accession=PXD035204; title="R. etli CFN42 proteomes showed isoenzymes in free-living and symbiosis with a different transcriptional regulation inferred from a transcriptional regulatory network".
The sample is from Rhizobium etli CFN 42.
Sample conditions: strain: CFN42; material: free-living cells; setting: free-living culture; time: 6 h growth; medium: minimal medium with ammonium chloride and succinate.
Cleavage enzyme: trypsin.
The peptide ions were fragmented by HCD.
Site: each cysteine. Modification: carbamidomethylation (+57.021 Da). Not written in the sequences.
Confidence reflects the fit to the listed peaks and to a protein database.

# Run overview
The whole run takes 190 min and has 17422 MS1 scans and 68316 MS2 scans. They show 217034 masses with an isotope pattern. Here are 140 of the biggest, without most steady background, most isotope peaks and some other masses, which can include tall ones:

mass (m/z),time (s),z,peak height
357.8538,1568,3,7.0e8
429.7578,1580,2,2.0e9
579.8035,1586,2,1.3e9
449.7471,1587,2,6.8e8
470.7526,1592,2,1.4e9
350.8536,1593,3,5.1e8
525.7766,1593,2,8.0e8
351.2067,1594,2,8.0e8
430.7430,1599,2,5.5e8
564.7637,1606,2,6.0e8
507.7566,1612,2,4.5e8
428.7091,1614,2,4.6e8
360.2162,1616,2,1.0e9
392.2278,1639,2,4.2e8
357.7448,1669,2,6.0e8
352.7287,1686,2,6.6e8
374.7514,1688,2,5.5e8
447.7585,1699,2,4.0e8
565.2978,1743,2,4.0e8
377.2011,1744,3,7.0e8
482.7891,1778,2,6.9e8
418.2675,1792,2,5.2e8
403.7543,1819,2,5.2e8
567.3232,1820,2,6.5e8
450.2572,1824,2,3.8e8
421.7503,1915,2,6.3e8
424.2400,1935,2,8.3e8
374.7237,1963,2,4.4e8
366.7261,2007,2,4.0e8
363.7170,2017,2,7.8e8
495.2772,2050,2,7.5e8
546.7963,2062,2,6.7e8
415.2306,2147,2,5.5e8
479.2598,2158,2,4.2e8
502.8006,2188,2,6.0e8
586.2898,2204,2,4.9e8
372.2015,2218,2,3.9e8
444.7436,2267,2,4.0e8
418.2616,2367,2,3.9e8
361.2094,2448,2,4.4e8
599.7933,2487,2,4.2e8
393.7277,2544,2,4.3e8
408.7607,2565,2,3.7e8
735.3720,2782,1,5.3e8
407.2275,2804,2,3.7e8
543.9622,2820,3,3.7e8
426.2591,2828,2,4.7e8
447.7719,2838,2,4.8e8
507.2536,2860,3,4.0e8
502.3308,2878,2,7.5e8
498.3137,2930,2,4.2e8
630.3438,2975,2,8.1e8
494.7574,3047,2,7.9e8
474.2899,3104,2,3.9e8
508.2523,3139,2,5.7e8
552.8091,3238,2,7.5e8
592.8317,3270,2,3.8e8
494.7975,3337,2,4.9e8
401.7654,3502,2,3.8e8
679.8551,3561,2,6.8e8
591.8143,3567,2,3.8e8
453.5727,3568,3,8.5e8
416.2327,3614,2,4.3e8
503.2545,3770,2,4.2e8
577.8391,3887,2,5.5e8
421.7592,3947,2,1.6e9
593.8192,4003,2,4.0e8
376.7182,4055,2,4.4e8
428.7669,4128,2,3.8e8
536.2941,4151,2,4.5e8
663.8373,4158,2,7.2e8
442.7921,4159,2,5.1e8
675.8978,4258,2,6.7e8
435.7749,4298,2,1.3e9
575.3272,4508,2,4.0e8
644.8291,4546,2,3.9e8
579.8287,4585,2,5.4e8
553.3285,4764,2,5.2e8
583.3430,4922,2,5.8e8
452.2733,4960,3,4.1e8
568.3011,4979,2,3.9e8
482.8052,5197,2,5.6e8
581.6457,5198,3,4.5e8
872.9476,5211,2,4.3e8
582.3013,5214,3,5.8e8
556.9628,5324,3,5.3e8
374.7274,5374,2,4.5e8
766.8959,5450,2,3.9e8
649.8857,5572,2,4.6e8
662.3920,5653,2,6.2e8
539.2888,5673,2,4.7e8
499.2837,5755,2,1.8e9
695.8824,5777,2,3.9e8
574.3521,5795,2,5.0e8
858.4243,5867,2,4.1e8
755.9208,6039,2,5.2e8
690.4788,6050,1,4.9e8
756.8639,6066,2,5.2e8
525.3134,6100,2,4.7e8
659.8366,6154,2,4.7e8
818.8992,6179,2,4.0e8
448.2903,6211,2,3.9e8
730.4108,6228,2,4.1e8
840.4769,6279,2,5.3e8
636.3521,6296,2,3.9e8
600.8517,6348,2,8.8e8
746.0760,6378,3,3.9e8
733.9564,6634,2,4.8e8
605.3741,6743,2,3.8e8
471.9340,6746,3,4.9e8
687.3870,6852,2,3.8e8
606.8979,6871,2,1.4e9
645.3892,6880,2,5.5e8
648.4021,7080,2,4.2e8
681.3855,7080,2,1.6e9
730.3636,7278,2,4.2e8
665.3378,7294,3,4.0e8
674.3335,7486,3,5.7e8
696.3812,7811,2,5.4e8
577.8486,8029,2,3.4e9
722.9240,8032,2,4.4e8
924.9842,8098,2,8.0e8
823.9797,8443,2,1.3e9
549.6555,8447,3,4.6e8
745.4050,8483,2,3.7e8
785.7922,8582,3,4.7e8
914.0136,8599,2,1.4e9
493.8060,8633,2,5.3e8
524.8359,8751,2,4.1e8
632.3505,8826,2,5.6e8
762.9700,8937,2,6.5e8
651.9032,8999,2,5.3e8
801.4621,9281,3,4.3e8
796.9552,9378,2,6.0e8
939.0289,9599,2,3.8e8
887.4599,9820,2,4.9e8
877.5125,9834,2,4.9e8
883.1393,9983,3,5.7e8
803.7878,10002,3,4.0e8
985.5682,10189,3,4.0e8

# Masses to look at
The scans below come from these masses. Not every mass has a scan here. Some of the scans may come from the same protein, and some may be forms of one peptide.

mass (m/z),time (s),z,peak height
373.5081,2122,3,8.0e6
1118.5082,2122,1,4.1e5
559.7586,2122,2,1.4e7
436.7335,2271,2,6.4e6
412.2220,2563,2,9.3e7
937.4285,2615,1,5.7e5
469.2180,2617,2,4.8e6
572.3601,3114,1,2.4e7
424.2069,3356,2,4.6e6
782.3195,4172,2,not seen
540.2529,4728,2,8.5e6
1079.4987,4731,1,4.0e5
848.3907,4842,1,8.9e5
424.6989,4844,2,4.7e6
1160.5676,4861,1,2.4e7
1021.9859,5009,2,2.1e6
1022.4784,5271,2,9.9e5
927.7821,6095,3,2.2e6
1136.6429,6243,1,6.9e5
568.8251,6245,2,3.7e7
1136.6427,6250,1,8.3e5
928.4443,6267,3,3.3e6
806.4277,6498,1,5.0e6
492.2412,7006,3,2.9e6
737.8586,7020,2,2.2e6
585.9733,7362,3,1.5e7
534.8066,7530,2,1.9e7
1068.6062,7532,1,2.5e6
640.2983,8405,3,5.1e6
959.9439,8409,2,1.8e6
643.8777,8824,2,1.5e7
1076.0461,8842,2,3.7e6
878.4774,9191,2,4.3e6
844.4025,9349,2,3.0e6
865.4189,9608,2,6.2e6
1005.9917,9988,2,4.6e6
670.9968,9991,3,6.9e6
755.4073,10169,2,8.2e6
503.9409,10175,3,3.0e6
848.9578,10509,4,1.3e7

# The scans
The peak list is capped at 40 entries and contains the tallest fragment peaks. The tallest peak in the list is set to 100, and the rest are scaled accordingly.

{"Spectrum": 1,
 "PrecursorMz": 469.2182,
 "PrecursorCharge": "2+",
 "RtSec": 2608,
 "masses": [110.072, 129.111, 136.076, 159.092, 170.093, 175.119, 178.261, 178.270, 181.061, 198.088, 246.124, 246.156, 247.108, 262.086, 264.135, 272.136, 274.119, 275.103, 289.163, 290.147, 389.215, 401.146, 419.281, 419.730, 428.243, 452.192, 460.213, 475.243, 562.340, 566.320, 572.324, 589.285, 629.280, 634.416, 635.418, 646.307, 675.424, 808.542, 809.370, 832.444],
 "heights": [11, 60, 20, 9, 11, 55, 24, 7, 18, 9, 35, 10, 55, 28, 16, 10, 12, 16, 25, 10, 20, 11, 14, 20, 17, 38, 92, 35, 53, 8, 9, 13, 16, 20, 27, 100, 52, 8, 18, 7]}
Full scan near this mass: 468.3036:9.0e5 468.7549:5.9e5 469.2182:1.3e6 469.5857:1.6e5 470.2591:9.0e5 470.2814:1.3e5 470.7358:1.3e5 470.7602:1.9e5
Matches:
- QYGNWNR (99%)
Source protein: Probable sugar ABC transporter, substrate-binding protein (RHE_CH03644, Q2K437)
Peak labels:
136.076,immonium Y
159.092,immonium W
175.119,y1
264.135,a2
272.136,y2-17
274.119,b2-18
275.103,b2-17
289.163,y2
460.213,prec-18^2
475.243,y3
589.285,y4
629.280,y5-17
646.307,y5
809.370,y6

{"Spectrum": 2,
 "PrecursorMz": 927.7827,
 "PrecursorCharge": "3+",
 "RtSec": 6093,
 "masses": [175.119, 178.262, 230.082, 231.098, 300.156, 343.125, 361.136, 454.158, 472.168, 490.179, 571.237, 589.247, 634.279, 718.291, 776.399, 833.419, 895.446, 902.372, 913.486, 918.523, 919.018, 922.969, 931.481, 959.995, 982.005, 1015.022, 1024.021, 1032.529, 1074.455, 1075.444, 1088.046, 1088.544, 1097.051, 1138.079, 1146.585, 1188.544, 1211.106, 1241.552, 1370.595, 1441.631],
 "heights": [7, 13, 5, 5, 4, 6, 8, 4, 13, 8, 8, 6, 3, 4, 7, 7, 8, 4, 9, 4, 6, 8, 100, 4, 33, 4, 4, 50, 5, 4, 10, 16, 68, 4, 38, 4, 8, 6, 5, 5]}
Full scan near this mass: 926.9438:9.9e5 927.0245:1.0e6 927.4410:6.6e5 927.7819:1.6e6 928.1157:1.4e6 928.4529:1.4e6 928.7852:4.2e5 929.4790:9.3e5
Matches:
- GSDTEVETTPVNGPQAVADRLPENER (90%)
Source protein: Peptide chain release factor 3 (prfC, Q2KDD3)
Peak labels:
175.119,y1
231.098,TE internal
300.156,TTP internal
343.125,b4-18
361.136,b4
472.168,b5-18
490.179,b5
571.237,b6-18
589.247,b6
718.291,b7
776.399,y14^2
833.419,y15^2
902.372,b9-18
913.486,y7
922.969,y17-17^2
931.481,y17^2
982.005,y18^2
1024.021,y19-17^2
1032.529,y19^2
1088.046,y20-18^2
1088.544,y20-17^2
1097.051,y20^2
1138.079,y21-17^2
1146.585,y21^2
1211.106,y22^2

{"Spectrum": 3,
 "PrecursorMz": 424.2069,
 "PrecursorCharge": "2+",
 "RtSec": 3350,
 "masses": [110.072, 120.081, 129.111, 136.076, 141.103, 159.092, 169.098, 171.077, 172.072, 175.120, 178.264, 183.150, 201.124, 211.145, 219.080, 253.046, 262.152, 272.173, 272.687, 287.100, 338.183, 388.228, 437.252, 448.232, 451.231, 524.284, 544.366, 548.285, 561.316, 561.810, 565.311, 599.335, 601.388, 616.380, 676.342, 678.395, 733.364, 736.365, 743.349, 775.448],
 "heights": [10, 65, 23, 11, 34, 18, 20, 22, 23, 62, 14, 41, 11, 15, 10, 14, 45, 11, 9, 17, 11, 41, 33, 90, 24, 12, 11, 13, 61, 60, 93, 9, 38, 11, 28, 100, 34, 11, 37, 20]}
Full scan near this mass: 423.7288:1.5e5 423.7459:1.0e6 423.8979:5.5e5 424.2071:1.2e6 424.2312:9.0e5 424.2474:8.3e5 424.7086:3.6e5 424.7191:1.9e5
Matches:
- NGDIWSR (99%)
Source protein: asparagine synthase (glutamine-hydrolyzing) (asnB, Q2KC64)
Peak labels:
159.092,immonium W
172.072,b2
175.120,y1
262.152,y2
287.100,b3
448.232,y3
561.316,y4
676.342,y5
733.364,y6

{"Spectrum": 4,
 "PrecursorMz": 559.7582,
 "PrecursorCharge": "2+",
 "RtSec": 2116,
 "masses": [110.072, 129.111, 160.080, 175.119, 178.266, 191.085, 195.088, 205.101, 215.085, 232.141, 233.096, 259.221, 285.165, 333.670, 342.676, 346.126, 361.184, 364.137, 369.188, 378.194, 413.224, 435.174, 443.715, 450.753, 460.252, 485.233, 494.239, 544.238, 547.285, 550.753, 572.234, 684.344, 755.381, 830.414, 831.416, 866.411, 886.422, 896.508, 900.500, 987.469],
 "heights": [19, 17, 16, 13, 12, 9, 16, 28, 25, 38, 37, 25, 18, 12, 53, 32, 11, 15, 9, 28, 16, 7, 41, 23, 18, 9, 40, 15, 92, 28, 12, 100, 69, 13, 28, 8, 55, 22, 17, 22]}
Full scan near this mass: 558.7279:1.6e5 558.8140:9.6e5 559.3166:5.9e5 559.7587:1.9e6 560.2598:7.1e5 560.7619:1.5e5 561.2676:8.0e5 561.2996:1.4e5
Matches:
- MTMAHSVEGR (99%)
Source protein: asparagine synthase (glutamine-hydrolyzing) (asnB, Q2KC64)
Peak labels:
110.072,immonium H
175.119,y1
205.101,a2
215.085,b2-18
232.141,y2
233.096,b2
333.670,y6-18^2
342.676,y6^2
346.126,b3-18
361.184,y3
364.137,b3
369.188,y7-18^2
378.194,y7^2
435.174,b4
443.715,y8^2
460.252,y4
485.233,y9-18^2
494.239,y9^2
544.238,a5
547.285,y5
550.753,prec-18^2
572.234,b5
684.344,y6
755.381,y7
886.422,y8
987.469,y9

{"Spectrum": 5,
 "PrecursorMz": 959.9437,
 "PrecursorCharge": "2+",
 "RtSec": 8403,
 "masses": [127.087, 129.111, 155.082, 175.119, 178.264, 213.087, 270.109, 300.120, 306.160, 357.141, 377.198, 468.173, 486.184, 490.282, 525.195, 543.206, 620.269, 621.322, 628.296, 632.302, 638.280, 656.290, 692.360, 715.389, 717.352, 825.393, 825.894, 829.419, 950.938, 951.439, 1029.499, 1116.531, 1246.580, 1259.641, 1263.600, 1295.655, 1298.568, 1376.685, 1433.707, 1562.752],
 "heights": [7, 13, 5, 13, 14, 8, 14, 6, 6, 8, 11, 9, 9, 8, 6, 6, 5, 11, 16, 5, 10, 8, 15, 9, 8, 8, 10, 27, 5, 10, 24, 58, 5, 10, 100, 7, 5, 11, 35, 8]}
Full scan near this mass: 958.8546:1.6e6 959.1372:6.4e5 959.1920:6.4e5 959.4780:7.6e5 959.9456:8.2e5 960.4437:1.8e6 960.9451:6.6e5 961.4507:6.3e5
Matches:
- GPDSEGIFSAEHAMLAMR (99%)
Source protein: asparagine synthase (glutamine-hydrolyzing) (asnB, Q2KC64)
Peak labels:
127.087,a2
155.082,b2
175.119,y1
213.087,PD internal
270.109,b3
300.120,PDS internal
306.160,y2
357.141,b4
377.198,y3
468.173,b5-18
486.184,b5
490.282,y4
525.195,b6-18
543.206,b6
621.322,y5
628.296,a7
632.302,y11^2
638.280,b7-18
656.290,b7
692.360,y6
717.352,y13^2
825.393,y15^2
825.894,y15^2+i
829.419,y7
950.938,prec-18^2
951.439,prec-17^2
1029.499,y9
1116.531,y10
1246.580,y11-17
1263.600,y11
1298.568,b13
1376.685,y12
1433.707,y13
1562.752,y14

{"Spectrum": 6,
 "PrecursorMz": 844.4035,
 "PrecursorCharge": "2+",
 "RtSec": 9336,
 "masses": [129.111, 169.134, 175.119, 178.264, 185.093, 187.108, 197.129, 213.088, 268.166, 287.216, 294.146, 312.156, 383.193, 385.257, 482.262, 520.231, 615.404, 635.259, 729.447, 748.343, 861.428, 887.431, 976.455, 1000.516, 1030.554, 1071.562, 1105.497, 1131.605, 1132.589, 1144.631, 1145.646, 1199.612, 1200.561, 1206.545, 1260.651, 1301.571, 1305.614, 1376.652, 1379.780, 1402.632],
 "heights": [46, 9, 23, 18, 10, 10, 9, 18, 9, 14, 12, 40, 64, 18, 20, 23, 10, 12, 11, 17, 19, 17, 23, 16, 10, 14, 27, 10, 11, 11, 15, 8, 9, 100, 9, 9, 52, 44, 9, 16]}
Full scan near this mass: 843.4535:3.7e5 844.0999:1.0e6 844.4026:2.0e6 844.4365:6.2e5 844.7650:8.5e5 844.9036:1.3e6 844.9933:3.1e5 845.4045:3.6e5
Matches:
- DPVAVTEDILDNACR (99%)
Source protein: asparagine synthase (glutamine-hydrolyzing) (asnB, Q2KC64)
Peak labels:
169.134,PV-28 internal
175.119,y1
185.093,a2
197.129,PV internal
213.088,b2
268.166,PVA internal
294.146,b3-18
312.156,b3
383.193,b4
482.262,b5
520.231,y4
635.259,y5
748.343,y6
861.428,y7
976.455,y8
1105.497,y9
1206.545,y10
1305.614,y11
1376.652,y12

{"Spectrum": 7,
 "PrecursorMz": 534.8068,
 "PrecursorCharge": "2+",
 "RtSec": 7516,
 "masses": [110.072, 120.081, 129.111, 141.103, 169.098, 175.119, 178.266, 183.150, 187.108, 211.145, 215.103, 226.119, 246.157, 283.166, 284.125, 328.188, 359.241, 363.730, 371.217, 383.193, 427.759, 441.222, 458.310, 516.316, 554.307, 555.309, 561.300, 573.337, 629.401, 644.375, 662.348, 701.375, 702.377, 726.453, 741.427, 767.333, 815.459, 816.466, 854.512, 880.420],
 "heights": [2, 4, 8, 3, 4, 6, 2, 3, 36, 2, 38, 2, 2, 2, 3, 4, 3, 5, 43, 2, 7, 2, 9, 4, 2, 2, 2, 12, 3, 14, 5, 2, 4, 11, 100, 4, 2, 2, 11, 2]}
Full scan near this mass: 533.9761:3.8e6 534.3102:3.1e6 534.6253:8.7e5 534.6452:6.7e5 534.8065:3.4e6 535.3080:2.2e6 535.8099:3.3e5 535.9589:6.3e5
Matches:
- DVLPADVLAR (99%)
Source protein: asparagine synthase (glutamine-hydrolyzing) (asnB, Q2KC64)
Peak labels:
141.103,PA-28 internal
169.098,PA internal
175.119,y1
183.150,LP-28 internal
187.108,a2
211.145,LP internal
215.103,b2
246.157,y2
284.125,PAD internal
328.188,b3
359.241,y3
371.217,y7^2
383.193,PADV internal
427.759,y8^2
458.310,y4
573.337,y5
644.375,y6
741.427,y7
854.512,y8

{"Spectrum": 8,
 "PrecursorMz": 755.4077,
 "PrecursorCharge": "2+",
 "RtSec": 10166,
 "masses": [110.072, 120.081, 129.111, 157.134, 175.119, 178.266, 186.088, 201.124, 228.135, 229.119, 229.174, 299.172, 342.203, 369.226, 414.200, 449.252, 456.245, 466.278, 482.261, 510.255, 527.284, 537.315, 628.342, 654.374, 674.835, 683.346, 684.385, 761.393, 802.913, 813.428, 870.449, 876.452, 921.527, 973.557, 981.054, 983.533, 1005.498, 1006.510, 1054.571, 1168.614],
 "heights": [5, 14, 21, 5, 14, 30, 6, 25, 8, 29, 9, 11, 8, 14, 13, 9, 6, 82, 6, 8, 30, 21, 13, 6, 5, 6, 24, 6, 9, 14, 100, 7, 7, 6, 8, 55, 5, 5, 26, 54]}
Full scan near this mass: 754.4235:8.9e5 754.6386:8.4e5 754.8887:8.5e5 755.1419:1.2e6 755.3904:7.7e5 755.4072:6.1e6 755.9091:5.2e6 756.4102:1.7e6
Matches:
- DLINALGEFAPPPR (99%)
Source protein: Peptide chain release factor 3 (prfC, Q2KDD3)
Peak labels:
120.081,immonium F
175.119,y1
186.088,NA internal
201.124,a2
228.135,IN internal
229.119,b2
299.172,INA internal
342.203,b3
369.226,y3
449.252,y4-17
456.245,b4
466.278,y4
510.255,b5-17
527.284,b5
537.315,y5
684.385,y6
813.428,y7
870.449,y8
983.533,y9
1054.571,y10
1168.614,y11

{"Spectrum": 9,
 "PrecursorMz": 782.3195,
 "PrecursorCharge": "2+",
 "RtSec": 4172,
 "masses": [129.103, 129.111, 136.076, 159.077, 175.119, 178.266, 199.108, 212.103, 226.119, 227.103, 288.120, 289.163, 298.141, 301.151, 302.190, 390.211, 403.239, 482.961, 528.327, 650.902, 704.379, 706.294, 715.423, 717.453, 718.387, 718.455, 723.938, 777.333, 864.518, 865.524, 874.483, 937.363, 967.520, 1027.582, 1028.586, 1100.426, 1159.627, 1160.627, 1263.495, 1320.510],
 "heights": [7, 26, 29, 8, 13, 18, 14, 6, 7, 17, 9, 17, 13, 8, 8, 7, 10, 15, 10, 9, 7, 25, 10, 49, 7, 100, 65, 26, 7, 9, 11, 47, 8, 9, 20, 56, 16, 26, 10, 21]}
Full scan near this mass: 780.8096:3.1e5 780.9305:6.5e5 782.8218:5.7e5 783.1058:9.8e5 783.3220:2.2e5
Matches:
- GSVGYYCAGMNDGGR (99%)
Source protein: Formyl-methanofuran dehydrogenase domain 3 protein (glxC, Q2JZV6)
Peak labels:
136.076,immonium Y
175.119,y1
226.119,b3-18
289.163,y3
301.151,b4
706.294,y7
777.333,y8
937.363,y9
1100.426,y10
1263.495,y11
1320.510,y12

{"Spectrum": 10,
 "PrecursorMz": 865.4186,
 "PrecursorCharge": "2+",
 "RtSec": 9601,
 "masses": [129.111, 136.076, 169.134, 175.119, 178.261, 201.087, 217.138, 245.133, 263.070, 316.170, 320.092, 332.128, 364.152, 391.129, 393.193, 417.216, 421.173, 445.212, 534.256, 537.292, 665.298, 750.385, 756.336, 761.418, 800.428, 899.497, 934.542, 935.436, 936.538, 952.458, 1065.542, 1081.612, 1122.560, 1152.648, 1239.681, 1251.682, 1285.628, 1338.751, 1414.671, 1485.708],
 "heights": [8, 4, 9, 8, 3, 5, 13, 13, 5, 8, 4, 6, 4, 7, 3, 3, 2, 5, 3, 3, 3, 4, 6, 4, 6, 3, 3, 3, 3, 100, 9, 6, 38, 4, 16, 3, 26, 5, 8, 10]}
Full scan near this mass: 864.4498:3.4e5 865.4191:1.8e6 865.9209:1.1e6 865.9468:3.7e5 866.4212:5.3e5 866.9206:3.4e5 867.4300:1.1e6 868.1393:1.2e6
Matches:
- LMAEYGLPVSFEMSR (99%)
Source protein: Peptide chain release factor 3 (prfC, Q2KDD3)
Peak labels:
136.076,immonium Y
175.119,y1
201.087,AE internal
217.138,a2
245.133,b2
316.170,b3
332.128,MAE internal
364.152,AEY internal
393.193,y3
417.216,a4
421.173,AEYG internal
445.212,b4
665.298,b6
756.336,y6
935.436,y8-17
952.458,y8
1065.542,y9
1122.560,y10
1285.628,y11
1414.671,y12
1485.708,y13

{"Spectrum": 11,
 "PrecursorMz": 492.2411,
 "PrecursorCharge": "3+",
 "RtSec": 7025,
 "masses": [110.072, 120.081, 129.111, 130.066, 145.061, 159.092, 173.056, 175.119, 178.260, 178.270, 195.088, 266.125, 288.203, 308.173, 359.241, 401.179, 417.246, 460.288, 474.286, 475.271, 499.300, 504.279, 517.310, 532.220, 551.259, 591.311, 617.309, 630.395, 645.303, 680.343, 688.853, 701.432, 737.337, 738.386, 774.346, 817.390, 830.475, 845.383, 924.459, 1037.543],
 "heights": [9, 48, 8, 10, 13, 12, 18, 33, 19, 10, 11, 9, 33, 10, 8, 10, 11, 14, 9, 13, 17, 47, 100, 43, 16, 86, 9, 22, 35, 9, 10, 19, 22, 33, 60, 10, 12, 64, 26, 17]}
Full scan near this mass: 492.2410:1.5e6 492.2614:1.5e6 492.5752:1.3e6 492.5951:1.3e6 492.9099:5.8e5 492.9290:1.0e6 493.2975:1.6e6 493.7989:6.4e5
Matches:
- DGAGHLWFSSEIR (99%)
Source protein: asparagine synthase (glutamine-hydrolyzing) (asnB, Q2KC64)
Peak labels:
110.072,immonium H
120.081,immonium F
145.061,a2
159.092,immonium W
173.056,b2
175.119,y1
195.088,GH internal
266.125,AGH internal
288.203,y2
308.173,GHL internal
417.246,y3
504.279,y4
551.259,b6
591.311,y5
680.343,y12^2
737.337,b7
738.386,y6
924.459,y7
1037.543,y8

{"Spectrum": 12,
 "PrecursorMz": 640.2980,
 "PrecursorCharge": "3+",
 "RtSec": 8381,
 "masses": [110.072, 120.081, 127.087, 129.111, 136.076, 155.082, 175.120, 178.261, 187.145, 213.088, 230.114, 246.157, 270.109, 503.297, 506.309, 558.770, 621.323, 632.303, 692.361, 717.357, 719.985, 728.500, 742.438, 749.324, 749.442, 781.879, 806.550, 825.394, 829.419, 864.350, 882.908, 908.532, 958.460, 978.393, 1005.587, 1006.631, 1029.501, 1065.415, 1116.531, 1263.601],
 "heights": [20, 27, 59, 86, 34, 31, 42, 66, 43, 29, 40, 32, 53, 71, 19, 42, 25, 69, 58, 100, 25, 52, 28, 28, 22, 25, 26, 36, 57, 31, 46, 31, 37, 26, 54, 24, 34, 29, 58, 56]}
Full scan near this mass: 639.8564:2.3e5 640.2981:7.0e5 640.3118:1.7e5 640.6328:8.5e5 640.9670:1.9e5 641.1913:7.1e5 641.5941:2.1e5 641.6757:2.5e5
The same neutral mass as scan 5, at another charge and at about the same time. Shared peaks include that scan's y6, y7, y9, y10, y11, y11^2, y13^2 and y15^2.
Matches:
- GPDSEGIFSAEHAMLAMR (99%)
Source protein: asparagine synthase (glutamine-hydrolyzing) (asnB, Q2KC64)
Peak labels:
110.072,immonium H
120.081,immonium F
127.087,a2
155.082,b2
175.120,y1
213.088,PD internal
270.109,b3
558.770,y10^2
621.323,y5
632.303,y11^2
692.361,y6
717.357,y13^2
781.879,y14^2
825.394,y15^2
829.419,y7
882.908,y16^2
958.460,y8
1029.501,y9
1116.531,y10
1263.601,y11

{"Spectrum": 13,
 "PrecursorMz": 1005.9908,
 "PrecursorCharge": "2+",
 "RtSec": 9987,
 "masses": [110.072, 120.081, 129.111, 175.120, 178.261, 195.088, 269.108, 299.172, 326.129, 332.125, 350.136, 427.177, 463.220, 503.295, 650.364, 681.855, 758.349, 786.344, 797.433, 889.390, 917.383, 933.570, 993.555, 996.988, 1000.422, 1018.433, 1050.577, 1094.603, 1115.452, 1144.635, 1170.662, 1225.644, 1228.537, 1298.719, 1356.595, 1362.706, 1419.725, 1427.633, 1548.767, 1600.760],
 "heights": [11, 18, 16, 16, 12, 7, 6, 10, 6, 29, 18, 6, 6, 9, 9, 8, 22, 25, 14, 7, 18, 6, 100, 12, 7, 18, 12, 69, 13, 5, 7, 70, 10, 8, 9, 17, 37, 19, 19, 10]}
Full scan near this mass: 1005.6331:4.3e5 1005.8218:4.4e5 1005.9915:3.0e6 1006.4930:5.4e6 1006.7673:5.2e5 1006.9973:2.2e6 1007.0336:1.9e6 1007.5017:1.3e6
Matches:
- DSFLEGHMTPVFFGSALR (99%)
Source protein: Peptide chain release factor 3 (prfC, Q2KDD3)
Peak labels:
110.072,immonium H
120.081,immonium F
175.120,y1
195.088,GH internal
269.108,HM internal
326.129,GHM internal
332.125,b3-18
350.136,b3
427.177,GHMT internal
463.220,b4
503.295,y5
650.364,y6
681.855,y12^2
758.349,a7
786.344,b7
797.433,y7
889.390,a8
917.383,b8
993.555,y9
996.988,prec-18^2
1000.422,b9-18
1018.433,b9
1094.603,y10
1225.644,y11
1362.706,y12
1419.725,y13
1548.767,y14

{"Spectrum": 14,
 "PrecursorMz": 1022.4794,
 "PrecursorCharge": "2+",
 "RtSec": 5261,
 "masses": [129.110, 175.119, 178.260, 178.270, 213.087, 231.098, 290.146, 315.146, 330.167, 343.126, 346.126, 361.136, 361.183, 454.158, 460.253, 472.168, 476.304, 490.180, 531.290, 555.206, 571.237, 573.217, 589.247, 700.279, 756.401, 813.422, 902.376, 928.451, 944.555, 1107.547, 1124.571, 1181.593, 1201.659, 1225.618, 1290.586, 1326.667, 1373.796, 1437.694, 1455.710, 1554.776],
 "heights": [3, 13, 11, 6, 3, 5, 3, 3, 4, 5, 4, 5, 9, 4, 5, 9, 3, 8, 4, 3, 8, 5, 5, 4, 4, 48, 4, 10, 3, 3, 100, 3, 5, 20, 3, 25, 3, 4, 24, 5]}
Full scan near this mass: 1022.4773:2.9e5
Against scan 2, this peptide measures about 737.38 Da lighter. The peaks in common include scan 2's b4, b5, b6 and y1.
Matches:
- GSDTEVETTPVN[Deamidated]GPQAVADR (99%)
Source protein: Peptide chain release factor 3 (prfC, Q2KDD3)
Peak labels:
175.119,y1
213.087,TE-18 internal
231.098,TE internal
290.146,y2
330.167,TEV internal
343.126,b4-18
346.126,DTE internal
361.136,b4
361.183,y3
460.253,y4
472.168,b5-18
490.180,b5
531.290,y5
571.237,b6-18
589.247,b6
700.279,b7-18
756.401,y7
813.422,y8
902.376,b9-18
928.451,y9
1107.547,y11-17
1124.571,y11
1225.618,y12
1326.667,y13
1437.694,y14-18
1455.710,y14
1554.776,y15

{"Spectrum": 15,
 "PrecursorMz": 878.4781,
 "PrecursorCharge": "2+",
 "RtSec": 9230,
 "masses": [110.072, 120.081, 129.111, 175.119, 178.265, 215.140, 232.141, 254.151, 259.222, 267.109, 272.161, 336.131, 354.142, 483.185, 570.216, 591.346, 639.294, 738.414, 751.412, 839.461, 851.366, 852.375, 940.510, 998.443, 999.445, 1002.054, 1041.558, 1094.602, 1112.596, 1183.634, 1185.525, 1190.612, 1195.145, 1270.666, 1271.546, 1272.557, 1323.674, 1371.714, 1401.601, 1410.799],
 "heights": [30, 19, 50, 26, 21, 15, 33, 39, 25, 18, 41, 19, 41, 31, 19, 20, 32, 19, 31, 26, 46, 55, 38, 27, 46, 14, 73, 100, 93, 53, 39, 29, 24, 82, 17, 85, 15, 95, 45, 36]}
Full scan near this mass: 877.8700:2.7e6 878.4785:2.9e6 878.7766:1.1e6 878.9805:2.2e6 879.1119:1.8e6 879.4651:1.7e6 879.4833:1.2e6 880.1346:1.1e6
Matches: not identified
Part of the spectrum fits: DTHESWFPDFMEGR, 2+, precursor 877.37. Ions: y1 175.119, y2 232.141, b3 354.142, b4 483.185, b5 570.216, y5 639.294, y7 851.366, y8 998.443, y10 1271.546

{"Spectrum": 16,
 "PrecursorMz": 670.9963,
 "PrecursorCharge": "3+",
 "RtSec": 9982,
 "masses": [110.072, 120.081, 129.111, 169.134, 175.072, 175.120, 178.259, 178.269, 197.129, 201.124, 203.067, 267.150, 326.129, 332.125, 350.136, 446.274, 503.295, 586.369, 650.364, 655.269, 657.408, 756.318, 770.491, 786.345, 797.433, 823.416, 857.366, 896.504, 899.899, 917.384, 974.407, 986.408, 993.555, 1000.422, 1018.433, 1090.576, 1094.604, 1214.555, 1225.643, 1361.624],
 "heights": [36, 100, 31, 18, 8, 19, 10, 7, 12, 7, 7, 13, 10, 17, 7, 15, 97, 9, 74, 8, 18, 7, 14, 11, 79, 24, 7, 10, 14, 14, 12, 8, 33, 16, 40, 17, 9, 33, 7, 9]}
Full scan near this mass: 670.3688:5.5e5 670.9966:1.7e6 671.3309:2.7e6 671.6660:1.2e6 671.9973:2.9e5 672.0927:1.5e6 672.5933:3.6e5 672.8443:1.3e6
The same neutral mass as scan 13, in a different charge state and at about the same time. Recurring here: that scan's b9, y1, y5, y6, y7, y9, y10 and y11.
Matches:
- DSFLEGHMTPVFFGSALR (99%)
Source protein: Peptide chain release factor 3 (prfC, Q2KDD3)
Peak labels:
110.072,immonium H
120.081,immonium F
169.134,PV-28 internal
175.072,a2
175.120,y1
197.129,PV internal
203.067,b2
326.129,GHM internal
332.125,b3-18
350.136,b3
446.274,y4
503.295,y5
650.364,y6
786.345,b7
797.433,y7
896.504,y8
917.384,b8
993.555,y9
1000.422,b9-18
1018.433,b9
1094.604,y10
1214.555,b11
1225.643,y11
1361.624,b12

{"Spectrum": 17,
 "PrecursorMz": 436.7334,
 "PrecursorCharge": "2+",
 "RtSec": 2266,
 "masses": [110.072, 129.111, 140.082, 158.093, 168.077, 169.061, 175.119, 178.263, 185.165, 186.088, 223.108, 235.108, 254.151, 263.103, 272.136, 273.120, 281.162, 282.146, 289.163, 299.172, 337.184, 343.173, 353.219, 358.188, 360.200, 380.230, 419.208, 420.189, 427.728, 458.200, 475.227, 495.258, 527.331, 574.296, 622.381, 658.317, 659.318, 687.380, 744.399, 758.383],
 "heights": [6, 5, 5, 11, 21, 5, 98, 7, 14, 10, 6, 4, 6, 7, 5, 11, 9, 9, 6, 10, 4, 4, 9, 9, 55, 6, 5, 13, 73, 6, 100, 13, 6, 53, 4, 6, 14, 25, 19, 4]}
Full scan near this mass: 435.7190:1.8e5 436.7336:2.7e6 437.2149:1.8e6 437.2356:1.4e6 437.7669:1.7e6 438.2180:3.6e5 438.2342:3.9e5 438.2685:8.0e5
Matches:
- QGLVDANR (99%)
Source protein: asparagine synthase (glutamine-hydrolyzing) (asnB, Q2KC64)
Peak labels:
158.093,a2
168.077,b2-18
169.061,b2-17
175.119,y1
186.088,b2
272.136,y2-17
281.162,b3-18
282.146,b3-17
289.163,y2
299.172,b3
343.173,y3-17
360.200,y3
380.230,b4-18
427.728,prec-18^2
458.200,y4-17
475.227,y4
495.258,b5-18
574.296,y5
687.380,y6
744.399,y7

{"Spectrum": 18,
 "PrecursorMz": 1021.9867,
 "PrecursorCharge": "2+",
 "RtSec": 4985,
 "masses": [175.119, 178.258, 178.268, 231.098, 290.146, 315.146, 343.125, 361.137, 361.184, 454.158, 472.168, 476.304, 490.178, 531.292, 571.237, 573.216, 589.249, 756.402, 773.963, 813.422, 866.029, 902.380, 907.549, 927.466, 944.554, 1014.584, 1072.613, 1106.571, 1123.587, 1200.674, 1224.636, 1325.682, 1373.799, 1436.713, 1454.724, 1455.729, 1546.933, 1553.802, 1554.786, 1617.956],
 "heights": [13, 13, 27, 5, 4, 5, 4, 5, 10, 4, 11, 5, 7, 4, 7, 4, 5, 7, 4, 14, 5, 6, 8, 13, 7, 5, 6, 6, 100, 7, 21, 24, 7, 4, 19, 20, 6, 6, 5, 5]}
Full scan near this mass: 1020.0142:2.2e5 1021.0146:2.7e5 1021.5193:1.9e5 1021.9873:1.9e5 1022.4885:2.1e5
Relative to scan 14, the neutral mass is about 0.99 Da lighter. Recurring here: that scan's b5, b6, y1, y2, y3, y5, y7 and y8. Moved by the same mass: that scan's y9 to 927.466, y11 to 1123.587, y12 to 1224.636, y13 to 1325.682, y14 to 1454.724.
Matches:
- GSDTEVETTPVNGPQAVADR (99%)
Source protein: Peptide chain release factor 3 (prfC, Q2KDD3)
Peak labels:
175.119,y1
231.098,TE internal
290.146,y2
343.125,b4-18
361.137,b4
361.184,y3
472.168,b5-18
490.178,b5
531.292,y5
571.237,b6-18
589.249,b6
756.402,y7
813.422,y8
902.380,b9-18
927.466,y9
1106.571,y11-17
1123.587,y11
1224.636,y12
1325.682,y13
1436.713,y14-18
1454.724,y14
1455.729,y14+i
1553.802,y15

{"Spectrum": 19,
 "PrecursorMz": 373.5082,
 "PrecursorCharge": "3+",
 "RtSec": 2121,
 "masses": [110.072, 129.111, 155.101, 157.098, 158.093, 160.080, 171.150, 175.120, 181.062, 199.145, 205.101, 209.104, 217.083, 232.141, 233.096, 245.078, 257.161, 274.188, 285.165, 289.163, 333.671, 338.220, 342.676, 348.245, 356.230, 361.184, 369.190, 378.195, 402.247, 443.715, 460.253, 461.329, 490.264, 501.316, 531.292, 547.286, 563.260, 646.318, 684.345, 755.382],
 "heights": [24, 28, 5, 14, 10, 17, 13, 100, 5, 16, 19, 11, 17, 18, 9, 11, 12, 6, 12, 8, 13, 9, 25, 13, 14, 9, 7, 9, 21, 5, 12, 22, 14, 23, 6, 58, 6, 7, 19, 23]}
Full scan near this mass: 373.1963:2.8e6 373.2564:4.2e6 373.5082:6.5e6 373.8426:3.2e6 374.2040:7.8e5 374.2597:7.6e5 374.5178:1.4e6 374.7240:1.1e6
Same neutral mass as scan 4, at another charge and at about the same time. Recurring here: that scan's y3, y4, y5, y6, y6^2, y7, y7^2 and y8^2.
Matches:
- MTMAHSVEGR (99%)
Source protein: asparagine synthase (glutamine-hydrolyzing) (asnB, Q2KC64)
Peak labels:
110.072,immonium H
158.093,y1-17
175.120,y1
205.101,a2
209.104,AH internal
232.141,y2
233.096,b2
333.671,y6-18^2
342.676,y6^2
361.184,y3
369.190,y7-18^2
378.195,y7^2
443.715,y8^2
460.253,y4
547.286,y5
684.345,y6
755.382,y7

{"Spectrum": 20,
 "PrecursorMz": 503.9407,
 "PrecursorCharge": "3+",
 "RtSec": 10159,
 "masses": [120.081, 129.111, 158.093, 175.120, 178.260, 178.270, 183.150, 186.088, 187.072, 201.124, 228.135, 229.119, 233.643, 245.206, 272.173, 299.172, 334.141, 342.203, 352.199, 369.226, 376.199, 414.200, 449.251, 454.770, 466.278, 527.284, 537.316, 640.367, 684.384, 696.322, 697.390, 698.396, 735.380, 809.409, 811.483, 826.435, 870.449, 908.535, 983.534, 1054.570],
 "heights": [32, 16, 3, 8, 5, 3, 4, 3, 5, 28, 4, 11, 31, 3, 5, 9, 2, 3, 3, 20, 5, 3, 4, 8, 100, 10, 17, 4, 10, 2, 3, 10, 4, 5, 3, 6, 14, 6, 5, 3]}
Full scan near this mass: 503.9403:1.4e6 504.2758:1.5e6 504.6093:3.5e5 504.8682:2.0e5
Same neutral mass as scan 8, at another charge and at about the same time. Shared peaks include that scan's y1, y3, y4, y5, y6, y8, y9 and y10.
Matches:
- DLINALGEFAPPPR (99%)
Source protein: Peptide chain release factor 3 (prfC, Q2KDD3)
Peak labels:
120.081,immonium F
158.093,y1-17
175.120,y1
186.088,NA internal
187.072,GE internal
201.124,a2
228.135,IN internal
229.119,b2
233.643,y4^2
272.173,y2
299.172,INA internal
334.141,GEF internal
342.203,b3
352.199,y3-17
369.226,y3
449.251,y4-17
466.278,y4
527.284,b5
537.316,y5
640.367,b6
684.384,y6
697.390,b7
809.409,b8-17
826.435,b8
870.449,y8
983.534,y9
1054.570,y10

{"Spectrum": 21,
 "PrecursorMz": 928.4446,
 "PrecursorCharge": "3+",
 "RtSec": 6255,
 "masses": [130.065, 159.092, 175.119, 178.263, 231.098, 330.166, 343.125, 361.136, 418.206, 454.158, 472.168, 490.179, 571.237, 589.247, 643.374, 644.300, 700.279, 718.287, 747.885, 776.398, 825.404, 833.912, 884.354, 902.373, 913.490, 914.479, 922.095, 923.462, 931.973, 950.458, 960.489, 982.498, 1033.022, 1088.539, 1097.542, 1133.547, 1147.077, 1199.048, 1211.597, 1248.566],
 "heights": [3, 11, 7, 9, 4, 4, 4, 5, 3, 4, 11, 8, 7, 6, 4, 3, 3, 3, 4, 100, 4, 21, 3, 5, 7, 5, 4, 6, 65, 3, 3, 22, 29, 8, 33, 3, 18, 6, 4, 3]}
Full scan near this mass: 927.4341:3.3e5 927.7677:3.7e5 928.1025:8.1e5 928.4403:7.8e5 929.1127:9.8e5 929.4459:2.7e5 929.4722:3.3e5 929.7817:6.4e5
Matches:
- GSDTEVETTPVN[Deamidated]GPQAVADRLPENER via the M+1 peak (90%)
Source protein: Peptide chain release factor 3 (prfC, Q2KDD3)
Peak labels:
175.119,y1
231.098,TE internal
330.166,TEV internal
343.125,b4-18
361.136,b4
418.206,y3
472.168,b5-18
490.179,b5
571.237,b6-18
589.247,b6
644.300,y5
700.279,b7-18
718.287,b7
747.885,y13^2
776.398,y14^2
825.404,y15-17^2
833.912,y15^2
902.373,b9-18
913.490,y7
923.462,y17-17^2
931.973,y17^2
982.498,y18^2
1033.022,y19^2
1088.539,y20-18^2
1097.542,y20^2
1147.077,y21^2
1211.597,y22^2

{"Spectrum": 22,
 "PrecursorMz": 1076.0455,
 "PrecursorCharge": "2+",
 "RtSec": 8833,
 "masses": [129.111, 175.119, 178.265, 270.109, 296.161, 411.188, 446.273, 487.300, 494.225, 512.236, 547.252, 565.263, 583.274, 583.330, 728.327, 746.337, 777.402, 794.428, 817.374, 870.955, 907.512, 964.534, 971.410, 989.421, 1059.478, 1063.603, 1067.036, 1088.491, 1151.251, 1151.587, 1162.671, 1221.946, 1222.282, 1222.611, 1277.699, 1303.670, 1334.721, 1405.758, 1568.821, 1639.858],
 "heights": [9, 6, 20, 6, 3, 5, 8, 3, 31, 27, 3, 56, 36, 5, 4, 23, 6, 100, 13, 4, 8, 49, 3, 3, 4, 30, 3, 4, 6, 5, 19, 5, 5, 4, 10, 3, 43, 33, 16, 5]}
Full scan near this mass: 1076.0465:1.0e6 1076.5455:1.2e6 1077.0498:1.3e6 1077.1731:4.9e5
Matches:
- [Gln->pyro-Glu]-QLADTAYAGDVVGIPNHGTLR (99%)
Source protein: Peptide chain release factor 3 (prfC, Q2KDD3)
Peak labels:
175.119,y1
296.161,b3
411.188,b4
446.273,y4
494.225,b5-18
512.236,b5
565.263,b6-18
583.274,b6
583.330,y5
728.327,b7-18
746.337,b7
777.402,y7-17
794.428,y7
817.374,b8
870.955,y17^2
907.512,y8
964.534,y9
971.410,b10-18
989.421,b10
1063.603,y10
1067.036,prec-18^2
1088.491,b11
1162.671,y11
1277.699,y12
1334.721,y13
1405.758,y14
1568.821,y15
1639.858,y16

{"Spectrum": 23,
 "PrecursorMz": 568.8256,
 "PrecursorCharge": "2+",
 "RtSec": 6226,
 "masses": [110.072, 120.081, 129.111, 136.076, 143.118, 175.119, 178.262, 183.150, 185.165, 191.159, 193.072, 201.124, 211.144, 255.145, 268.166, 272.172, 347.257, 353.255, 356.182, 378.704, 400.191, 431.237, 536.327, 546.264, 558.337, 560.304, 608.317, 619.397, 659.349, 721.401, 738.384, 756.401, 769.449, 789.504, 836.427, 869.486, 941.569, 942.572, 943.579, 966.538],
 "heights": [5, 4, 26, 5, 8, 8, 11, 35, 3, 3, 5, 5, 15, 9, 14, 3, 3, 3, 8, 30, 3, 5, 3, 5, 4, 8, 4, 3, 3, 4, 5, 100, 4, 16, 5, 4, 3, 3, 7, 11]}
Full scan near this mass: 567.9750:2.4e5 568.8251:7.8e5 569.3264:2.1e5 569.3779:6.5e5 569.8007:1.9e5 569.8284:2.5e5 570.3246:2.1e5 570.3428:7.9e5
Matches:
- GLPIPIDQQR (99%)
Source protein: Probable sugar ABC transporter, substrate-binding protein (RHE_CH03644, Q2K437)
Peak labels:
143.118,a2
175.119,y1
183.150,LP-28 internal
211.144,LP internal
268.166,b3
378.704,y6^2
431.237,y3
546.264,y4
659.349,y5
738.384,y6-18
756.401,y6
869.486,y7
966.538,y8

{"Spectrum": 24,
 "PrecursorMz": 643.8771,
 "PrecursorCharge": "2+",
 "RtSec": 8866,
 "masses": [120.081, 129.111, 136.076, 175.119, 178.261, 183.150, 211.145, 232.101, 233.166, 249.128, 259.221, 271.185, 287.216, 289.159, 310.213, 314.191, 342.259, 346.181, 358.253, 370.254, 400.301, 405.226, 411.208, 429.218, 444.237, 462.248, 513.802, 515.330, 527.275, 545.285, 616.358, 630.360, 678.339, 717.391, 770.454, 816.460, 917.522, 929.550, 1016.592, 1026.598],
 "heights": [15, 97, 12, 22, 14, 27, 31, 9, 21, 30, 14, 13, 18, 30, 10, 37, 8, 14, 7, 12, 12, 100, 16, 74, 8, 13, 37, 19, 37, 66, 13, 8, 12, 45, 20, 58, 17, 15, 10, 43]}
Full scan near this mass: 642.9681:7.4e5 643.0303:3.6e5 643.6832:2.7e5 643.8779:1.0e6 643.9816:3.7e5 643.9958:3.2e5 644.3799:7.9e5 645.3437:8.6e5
Matches:
- FLPLVSDGALVR (99%)
Source protein: asparagine synthase (glutamine-hydrolyzing) (asnB, Q2KC64)
Peak labels:
120.081,immonium F
175.119,y1
233.166,a2
310.213,PLV internal
513.802,y10^2
515.330,y5
630.360,y6
717.391,y7
816.460,y8
929.550,y9
1026.598,y10

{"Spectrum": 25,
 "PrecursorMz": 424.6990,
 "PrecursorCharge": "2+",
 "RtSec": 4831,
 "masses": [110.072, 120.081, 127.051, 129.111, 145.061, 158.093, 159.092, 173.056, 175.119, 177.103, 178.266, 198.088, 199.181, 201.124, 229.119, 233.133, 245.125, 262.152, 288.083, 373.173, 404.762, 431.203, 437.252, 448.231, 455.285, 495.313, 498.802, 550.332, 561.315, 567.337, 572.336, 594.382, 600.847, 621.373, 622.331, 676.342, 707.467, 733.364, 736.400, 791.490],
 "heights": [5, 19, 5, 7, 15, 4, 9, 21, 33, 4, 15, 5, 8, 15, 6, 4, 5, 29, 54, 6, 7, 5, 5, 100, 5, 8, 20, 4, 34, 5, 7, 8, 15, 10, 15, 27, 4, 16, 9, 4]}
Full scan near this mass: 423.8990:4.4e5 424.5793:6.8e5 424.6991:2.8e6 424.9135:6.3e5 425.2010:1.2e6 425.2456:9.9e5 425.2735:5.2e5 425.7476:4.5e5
Against scan 3, the neutral mass is about 0.98 Da heavier. Shared peaks include scan 3's y1, y2, y3, y4, y5 and y6. Shifted by that mass: scan 3's b2 to 173.056, b3 to 288.083.
Matches:
- N[Deamidated]GDIWSR (99%)
Source protein: asparagine synthase (glutamine-hydrolyzing) (asnB, Q2KC64)
Peak labels:
145.061,a2
158.093,y1-17
159.092,immonium W
173.056,b2
175.119,y1
201.124,DI-28 internal
229.119,DI internal
245.125,y2-17
262.152,y2
288.083,b3
431.203,y3-17
448.231,y3
561.315,y4
676.342,y5
733.364,y6

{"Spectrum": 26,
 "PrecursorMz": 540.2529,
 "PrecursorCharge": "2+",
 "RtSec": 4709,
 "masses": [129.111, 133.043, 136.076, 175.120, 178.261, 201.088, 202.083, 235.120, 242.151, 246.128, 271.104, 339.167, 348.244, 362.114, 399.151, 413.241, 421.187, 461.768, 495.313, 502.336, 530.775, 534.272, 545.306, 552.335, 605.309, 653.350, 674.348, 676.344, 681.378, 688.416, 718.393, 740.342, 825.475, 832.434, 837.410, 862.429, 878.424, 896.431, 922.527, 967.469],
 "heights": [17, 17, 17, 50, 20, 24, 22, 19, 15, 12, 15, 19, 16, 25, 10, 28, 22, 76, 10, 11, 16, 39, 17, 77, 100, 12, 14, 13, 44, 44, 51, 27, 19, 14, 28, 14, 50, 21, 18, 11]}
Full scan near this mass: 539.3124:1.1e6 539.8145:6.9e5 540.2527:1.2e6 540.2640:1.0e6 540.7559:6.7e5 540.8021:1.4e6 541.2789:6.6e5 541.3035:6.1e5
Matches:
- SNCLALMDR (99%)
Source protein: asparagine synthase (glutamine-hydrolyzing) (asnB, Q2KC64)
Peak labels:
133.043,immonium C(cam)
175.120,y1
202.083,b2
362.114,b3
421.187,y3
534.272,y4
605.309,y5
718.393,y6
878.424,y7

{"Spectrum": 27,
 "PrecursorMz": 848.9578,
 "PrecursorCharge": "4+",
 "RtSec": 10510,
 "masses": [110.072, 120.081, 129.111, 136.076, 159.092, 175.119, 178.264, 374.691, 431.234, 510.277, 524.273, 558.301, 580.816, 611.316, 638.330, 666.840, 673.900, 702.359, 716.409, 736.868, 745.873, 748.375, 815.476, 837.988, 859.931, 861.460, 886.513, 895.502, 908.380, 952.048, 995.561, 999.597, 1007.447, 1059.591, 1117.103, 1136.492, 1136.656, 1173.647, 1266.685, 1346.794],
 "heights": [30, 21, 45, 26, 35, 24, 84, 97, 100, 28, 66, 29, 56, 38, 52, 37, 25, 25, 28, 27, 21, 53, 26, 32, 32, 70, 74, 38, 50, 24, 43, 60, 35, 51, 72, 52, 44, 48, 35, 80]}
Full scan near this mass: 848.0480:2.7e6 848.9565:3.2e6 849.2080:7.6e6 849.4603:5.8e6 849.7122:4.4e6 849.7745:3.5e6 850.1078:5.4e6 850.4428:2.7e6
Matches:
- DRLPEHLWLDGASLDLSQPLHLAVSNLLNR (99%)
Source protein: asparagine synthase (glutamine-hydrolyzing) (asnB, Q2KC64)
Peak labels:
110.072,immonium H
159.092,immonium W
175.119,y1
374.691,b6^2
431.234,b7^2
524.273,b8^2
580.816,b9^2
611.316,b5
638.330,b10^2
666.840,b11^2
673.900,y12^2
702.359,b12^2
716.409,y6
736.868,b13-18^2
745.873,b13^2
748.375,b6
815.476,y7
837.988,y15^2
859.931,b15^2
861.460,b7
886.513,y8
895.502,y16^2
952.048,y17^2
995.561,y18^2
999.597,y9
1059.591,y20^2
1117.103,y21^2
1136.656,y10
1173.647,y22^2
1266.685,y23^2
1346.794,y12

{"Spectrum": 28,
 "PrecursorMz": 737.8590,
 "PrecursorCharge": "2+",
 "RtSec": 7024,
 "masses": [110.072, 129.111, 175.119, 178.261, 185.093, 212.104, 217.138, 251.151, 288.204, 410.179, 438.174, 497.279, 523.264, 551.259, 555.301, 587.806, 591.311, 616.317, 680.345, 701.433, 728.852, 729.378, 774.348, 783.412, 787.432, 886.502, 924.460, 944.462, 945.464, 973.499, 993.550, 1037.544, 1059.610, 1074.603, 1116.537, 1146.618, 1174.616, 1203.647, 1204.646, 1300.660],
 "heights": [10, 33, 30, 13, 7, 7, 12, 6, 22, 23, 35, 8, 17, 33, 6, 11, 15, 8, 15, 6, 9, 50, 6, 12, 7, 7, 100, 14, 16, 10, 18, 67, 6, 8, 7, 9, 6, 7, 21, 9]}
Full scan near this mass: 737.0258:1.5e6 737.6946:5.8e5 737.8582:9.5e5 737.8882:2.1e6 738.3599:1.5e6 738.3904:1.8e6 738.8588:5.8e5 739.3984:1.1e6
Same neutral mass as scan 11, at another charge and at about the same time. The peaks in common include that scan's b6, y1, y2, y5, y7, y8 and y12^2.
Matches:
- DGAGHLWFSSEIR (99%)
Source protein: asparagine synthase (glutamine-hydrolyzing) (asnB, Q2KC64)
Peak labels:
110.072,immonium H
175.119,y1
251.151,HL internal
288.204,y2
410.179,a5
438.174,b5
523.264,a6
551.259,b6
587.806,y9^2
591.311,y5
616.317,y10^2
680.345,y12^2
728.852,prec-18^2
924.460,y7
1037.544,y8
Another precursor seems to contribute: RDEMIEALGTIAR, 2+, precursor 737.89. Ions: y7 701.433, b6 774.348, y10 1074.603, b10 1116.537, y11 1203.647, b12 1300.660

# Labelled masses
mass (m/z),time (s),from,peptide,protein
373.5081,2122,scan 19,MTMAHSVEGR,asnB
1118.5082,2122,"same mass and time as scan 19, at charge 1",MTMAHSVEGR,asnB
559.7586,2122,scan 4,MTMAHSVEGR,asnB
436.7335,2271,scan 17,QGLVDANR,asnB
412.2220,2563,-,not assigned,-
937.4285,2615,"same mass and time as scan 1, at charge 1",QYGNWNR,"Probable sugar ABC transporter, substrate-binding protein (Q2K437)"
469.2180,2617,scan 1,QYGNWNR,"Probable sugar ABC transporter, substrate-binding protein (Q2K437)"
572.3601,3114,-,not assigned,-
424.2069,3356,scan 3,NGDIWSR,asnB
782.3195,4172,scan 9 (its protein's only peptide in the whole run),GSVGYYCAGMNDGGR,glxC (rests on one peptide)
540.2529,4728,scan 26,SNCLALMDR,asnB
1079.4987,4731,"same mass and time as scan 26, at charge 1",SNCLALMDR,asnB
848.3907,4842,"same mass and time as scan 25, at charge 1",N[Deamidated]GDIWSR,asnB
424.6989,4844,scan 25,N[Deamidated]GDIWSR,asnB
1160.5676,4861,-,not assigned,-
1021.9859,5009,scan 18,GSDTEVETTPVNGPQAVADR,prfC
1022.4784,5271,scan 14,GSDTEVETTPVN[Deamidated]GPQAVADR,prfC
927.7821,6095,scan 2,GSDTEVETTPVNGPQAVADRLPENER,prfC
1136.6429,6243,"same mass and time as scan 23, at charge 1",GLPIPIDQQR,"Probable sugar ABC transporter, substrate-binding protein (Q2K437)"
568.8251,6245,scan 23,GLPIPIDQQR,"Probable sugar ABC transporter, substrate-binding protein (Q2K437)"
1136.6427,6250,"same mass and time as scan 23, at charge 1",GLPIPIDQQR,"Probable sugar ABC transporter, substrate-binding protein (Q2K437)"
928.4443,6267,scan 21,GSDTEVETTPVN[Deamidated]GPQAVADRLPENER via the M+1 peak,prfC
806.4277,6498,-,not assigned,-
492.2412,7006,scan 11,DGAGHLWFSSEIR,asnB
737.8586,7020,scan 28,DGAGHLWFSSEIR,asnB
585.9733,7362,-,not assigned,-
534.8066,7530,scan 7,DVLPADVLAR,asnB
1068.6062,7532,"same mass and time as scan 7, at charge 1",DVLPADVLAR,asnB
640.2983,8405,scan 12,GPDSEGIFSAEHAMLAMR,asnB
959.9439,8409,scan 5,GPDSEGIFSAEHAMLAMR,asnB
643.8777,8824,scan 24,FLPLVSDGALVR,asnB
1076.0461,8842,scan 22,[Gln->pyro-Glu]-QLADTAYAGDVVGIPNHGTLR,prfC
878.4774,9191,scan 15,not assigned,-
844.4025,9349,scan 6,DPVAVTEDILDNACR,asnB
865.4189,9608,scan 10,LMAEYGLPVSFEMSR,prfC
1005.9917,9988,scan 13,DSFLEGHMTPVFFGSALR,prfC
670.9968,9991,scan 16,DSFLEGHMTPVFFGSALR,prfC
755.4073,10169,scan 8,DLINALGEFAPPPR,prfC
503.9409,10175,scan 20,DLINALGEFAPPPR,prfC
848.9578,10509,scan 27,DRLPEHLWLDGASLDLSQPLHLAVSNLLNR,asnB

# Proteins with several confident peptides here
- Scans 1 and 23: 2 peptides of Probable sugar ABC transporter, substrate-binding protein (RHE_CH03644, Q2K437). These scans cover residues 161-170 and 189-195 of its 315 residues.
- Scans 2, 8, 10, 13, 14, 16, 18, 20, 21 and 22: 6 peptides of Peptide chain release factor 3 (prfC, Q2KDD3). These scans cover residues 191-216, 236-253, 259-272, 346-366 and 445-459 of its 527 residues.
- Scans 3, 4, 5, 6, 7, 11, 12, 17, 19, 24, 25, 26, 27 and 28: 10 peptides of asparagine synthase (glutamine-hydrolyzing) (asnB, Q2KC64). These scans cover residues 32-49, 152-164, 235-249, 421-427, 436-465, 470-488, 525-534 and 554-573 of its 613 residues.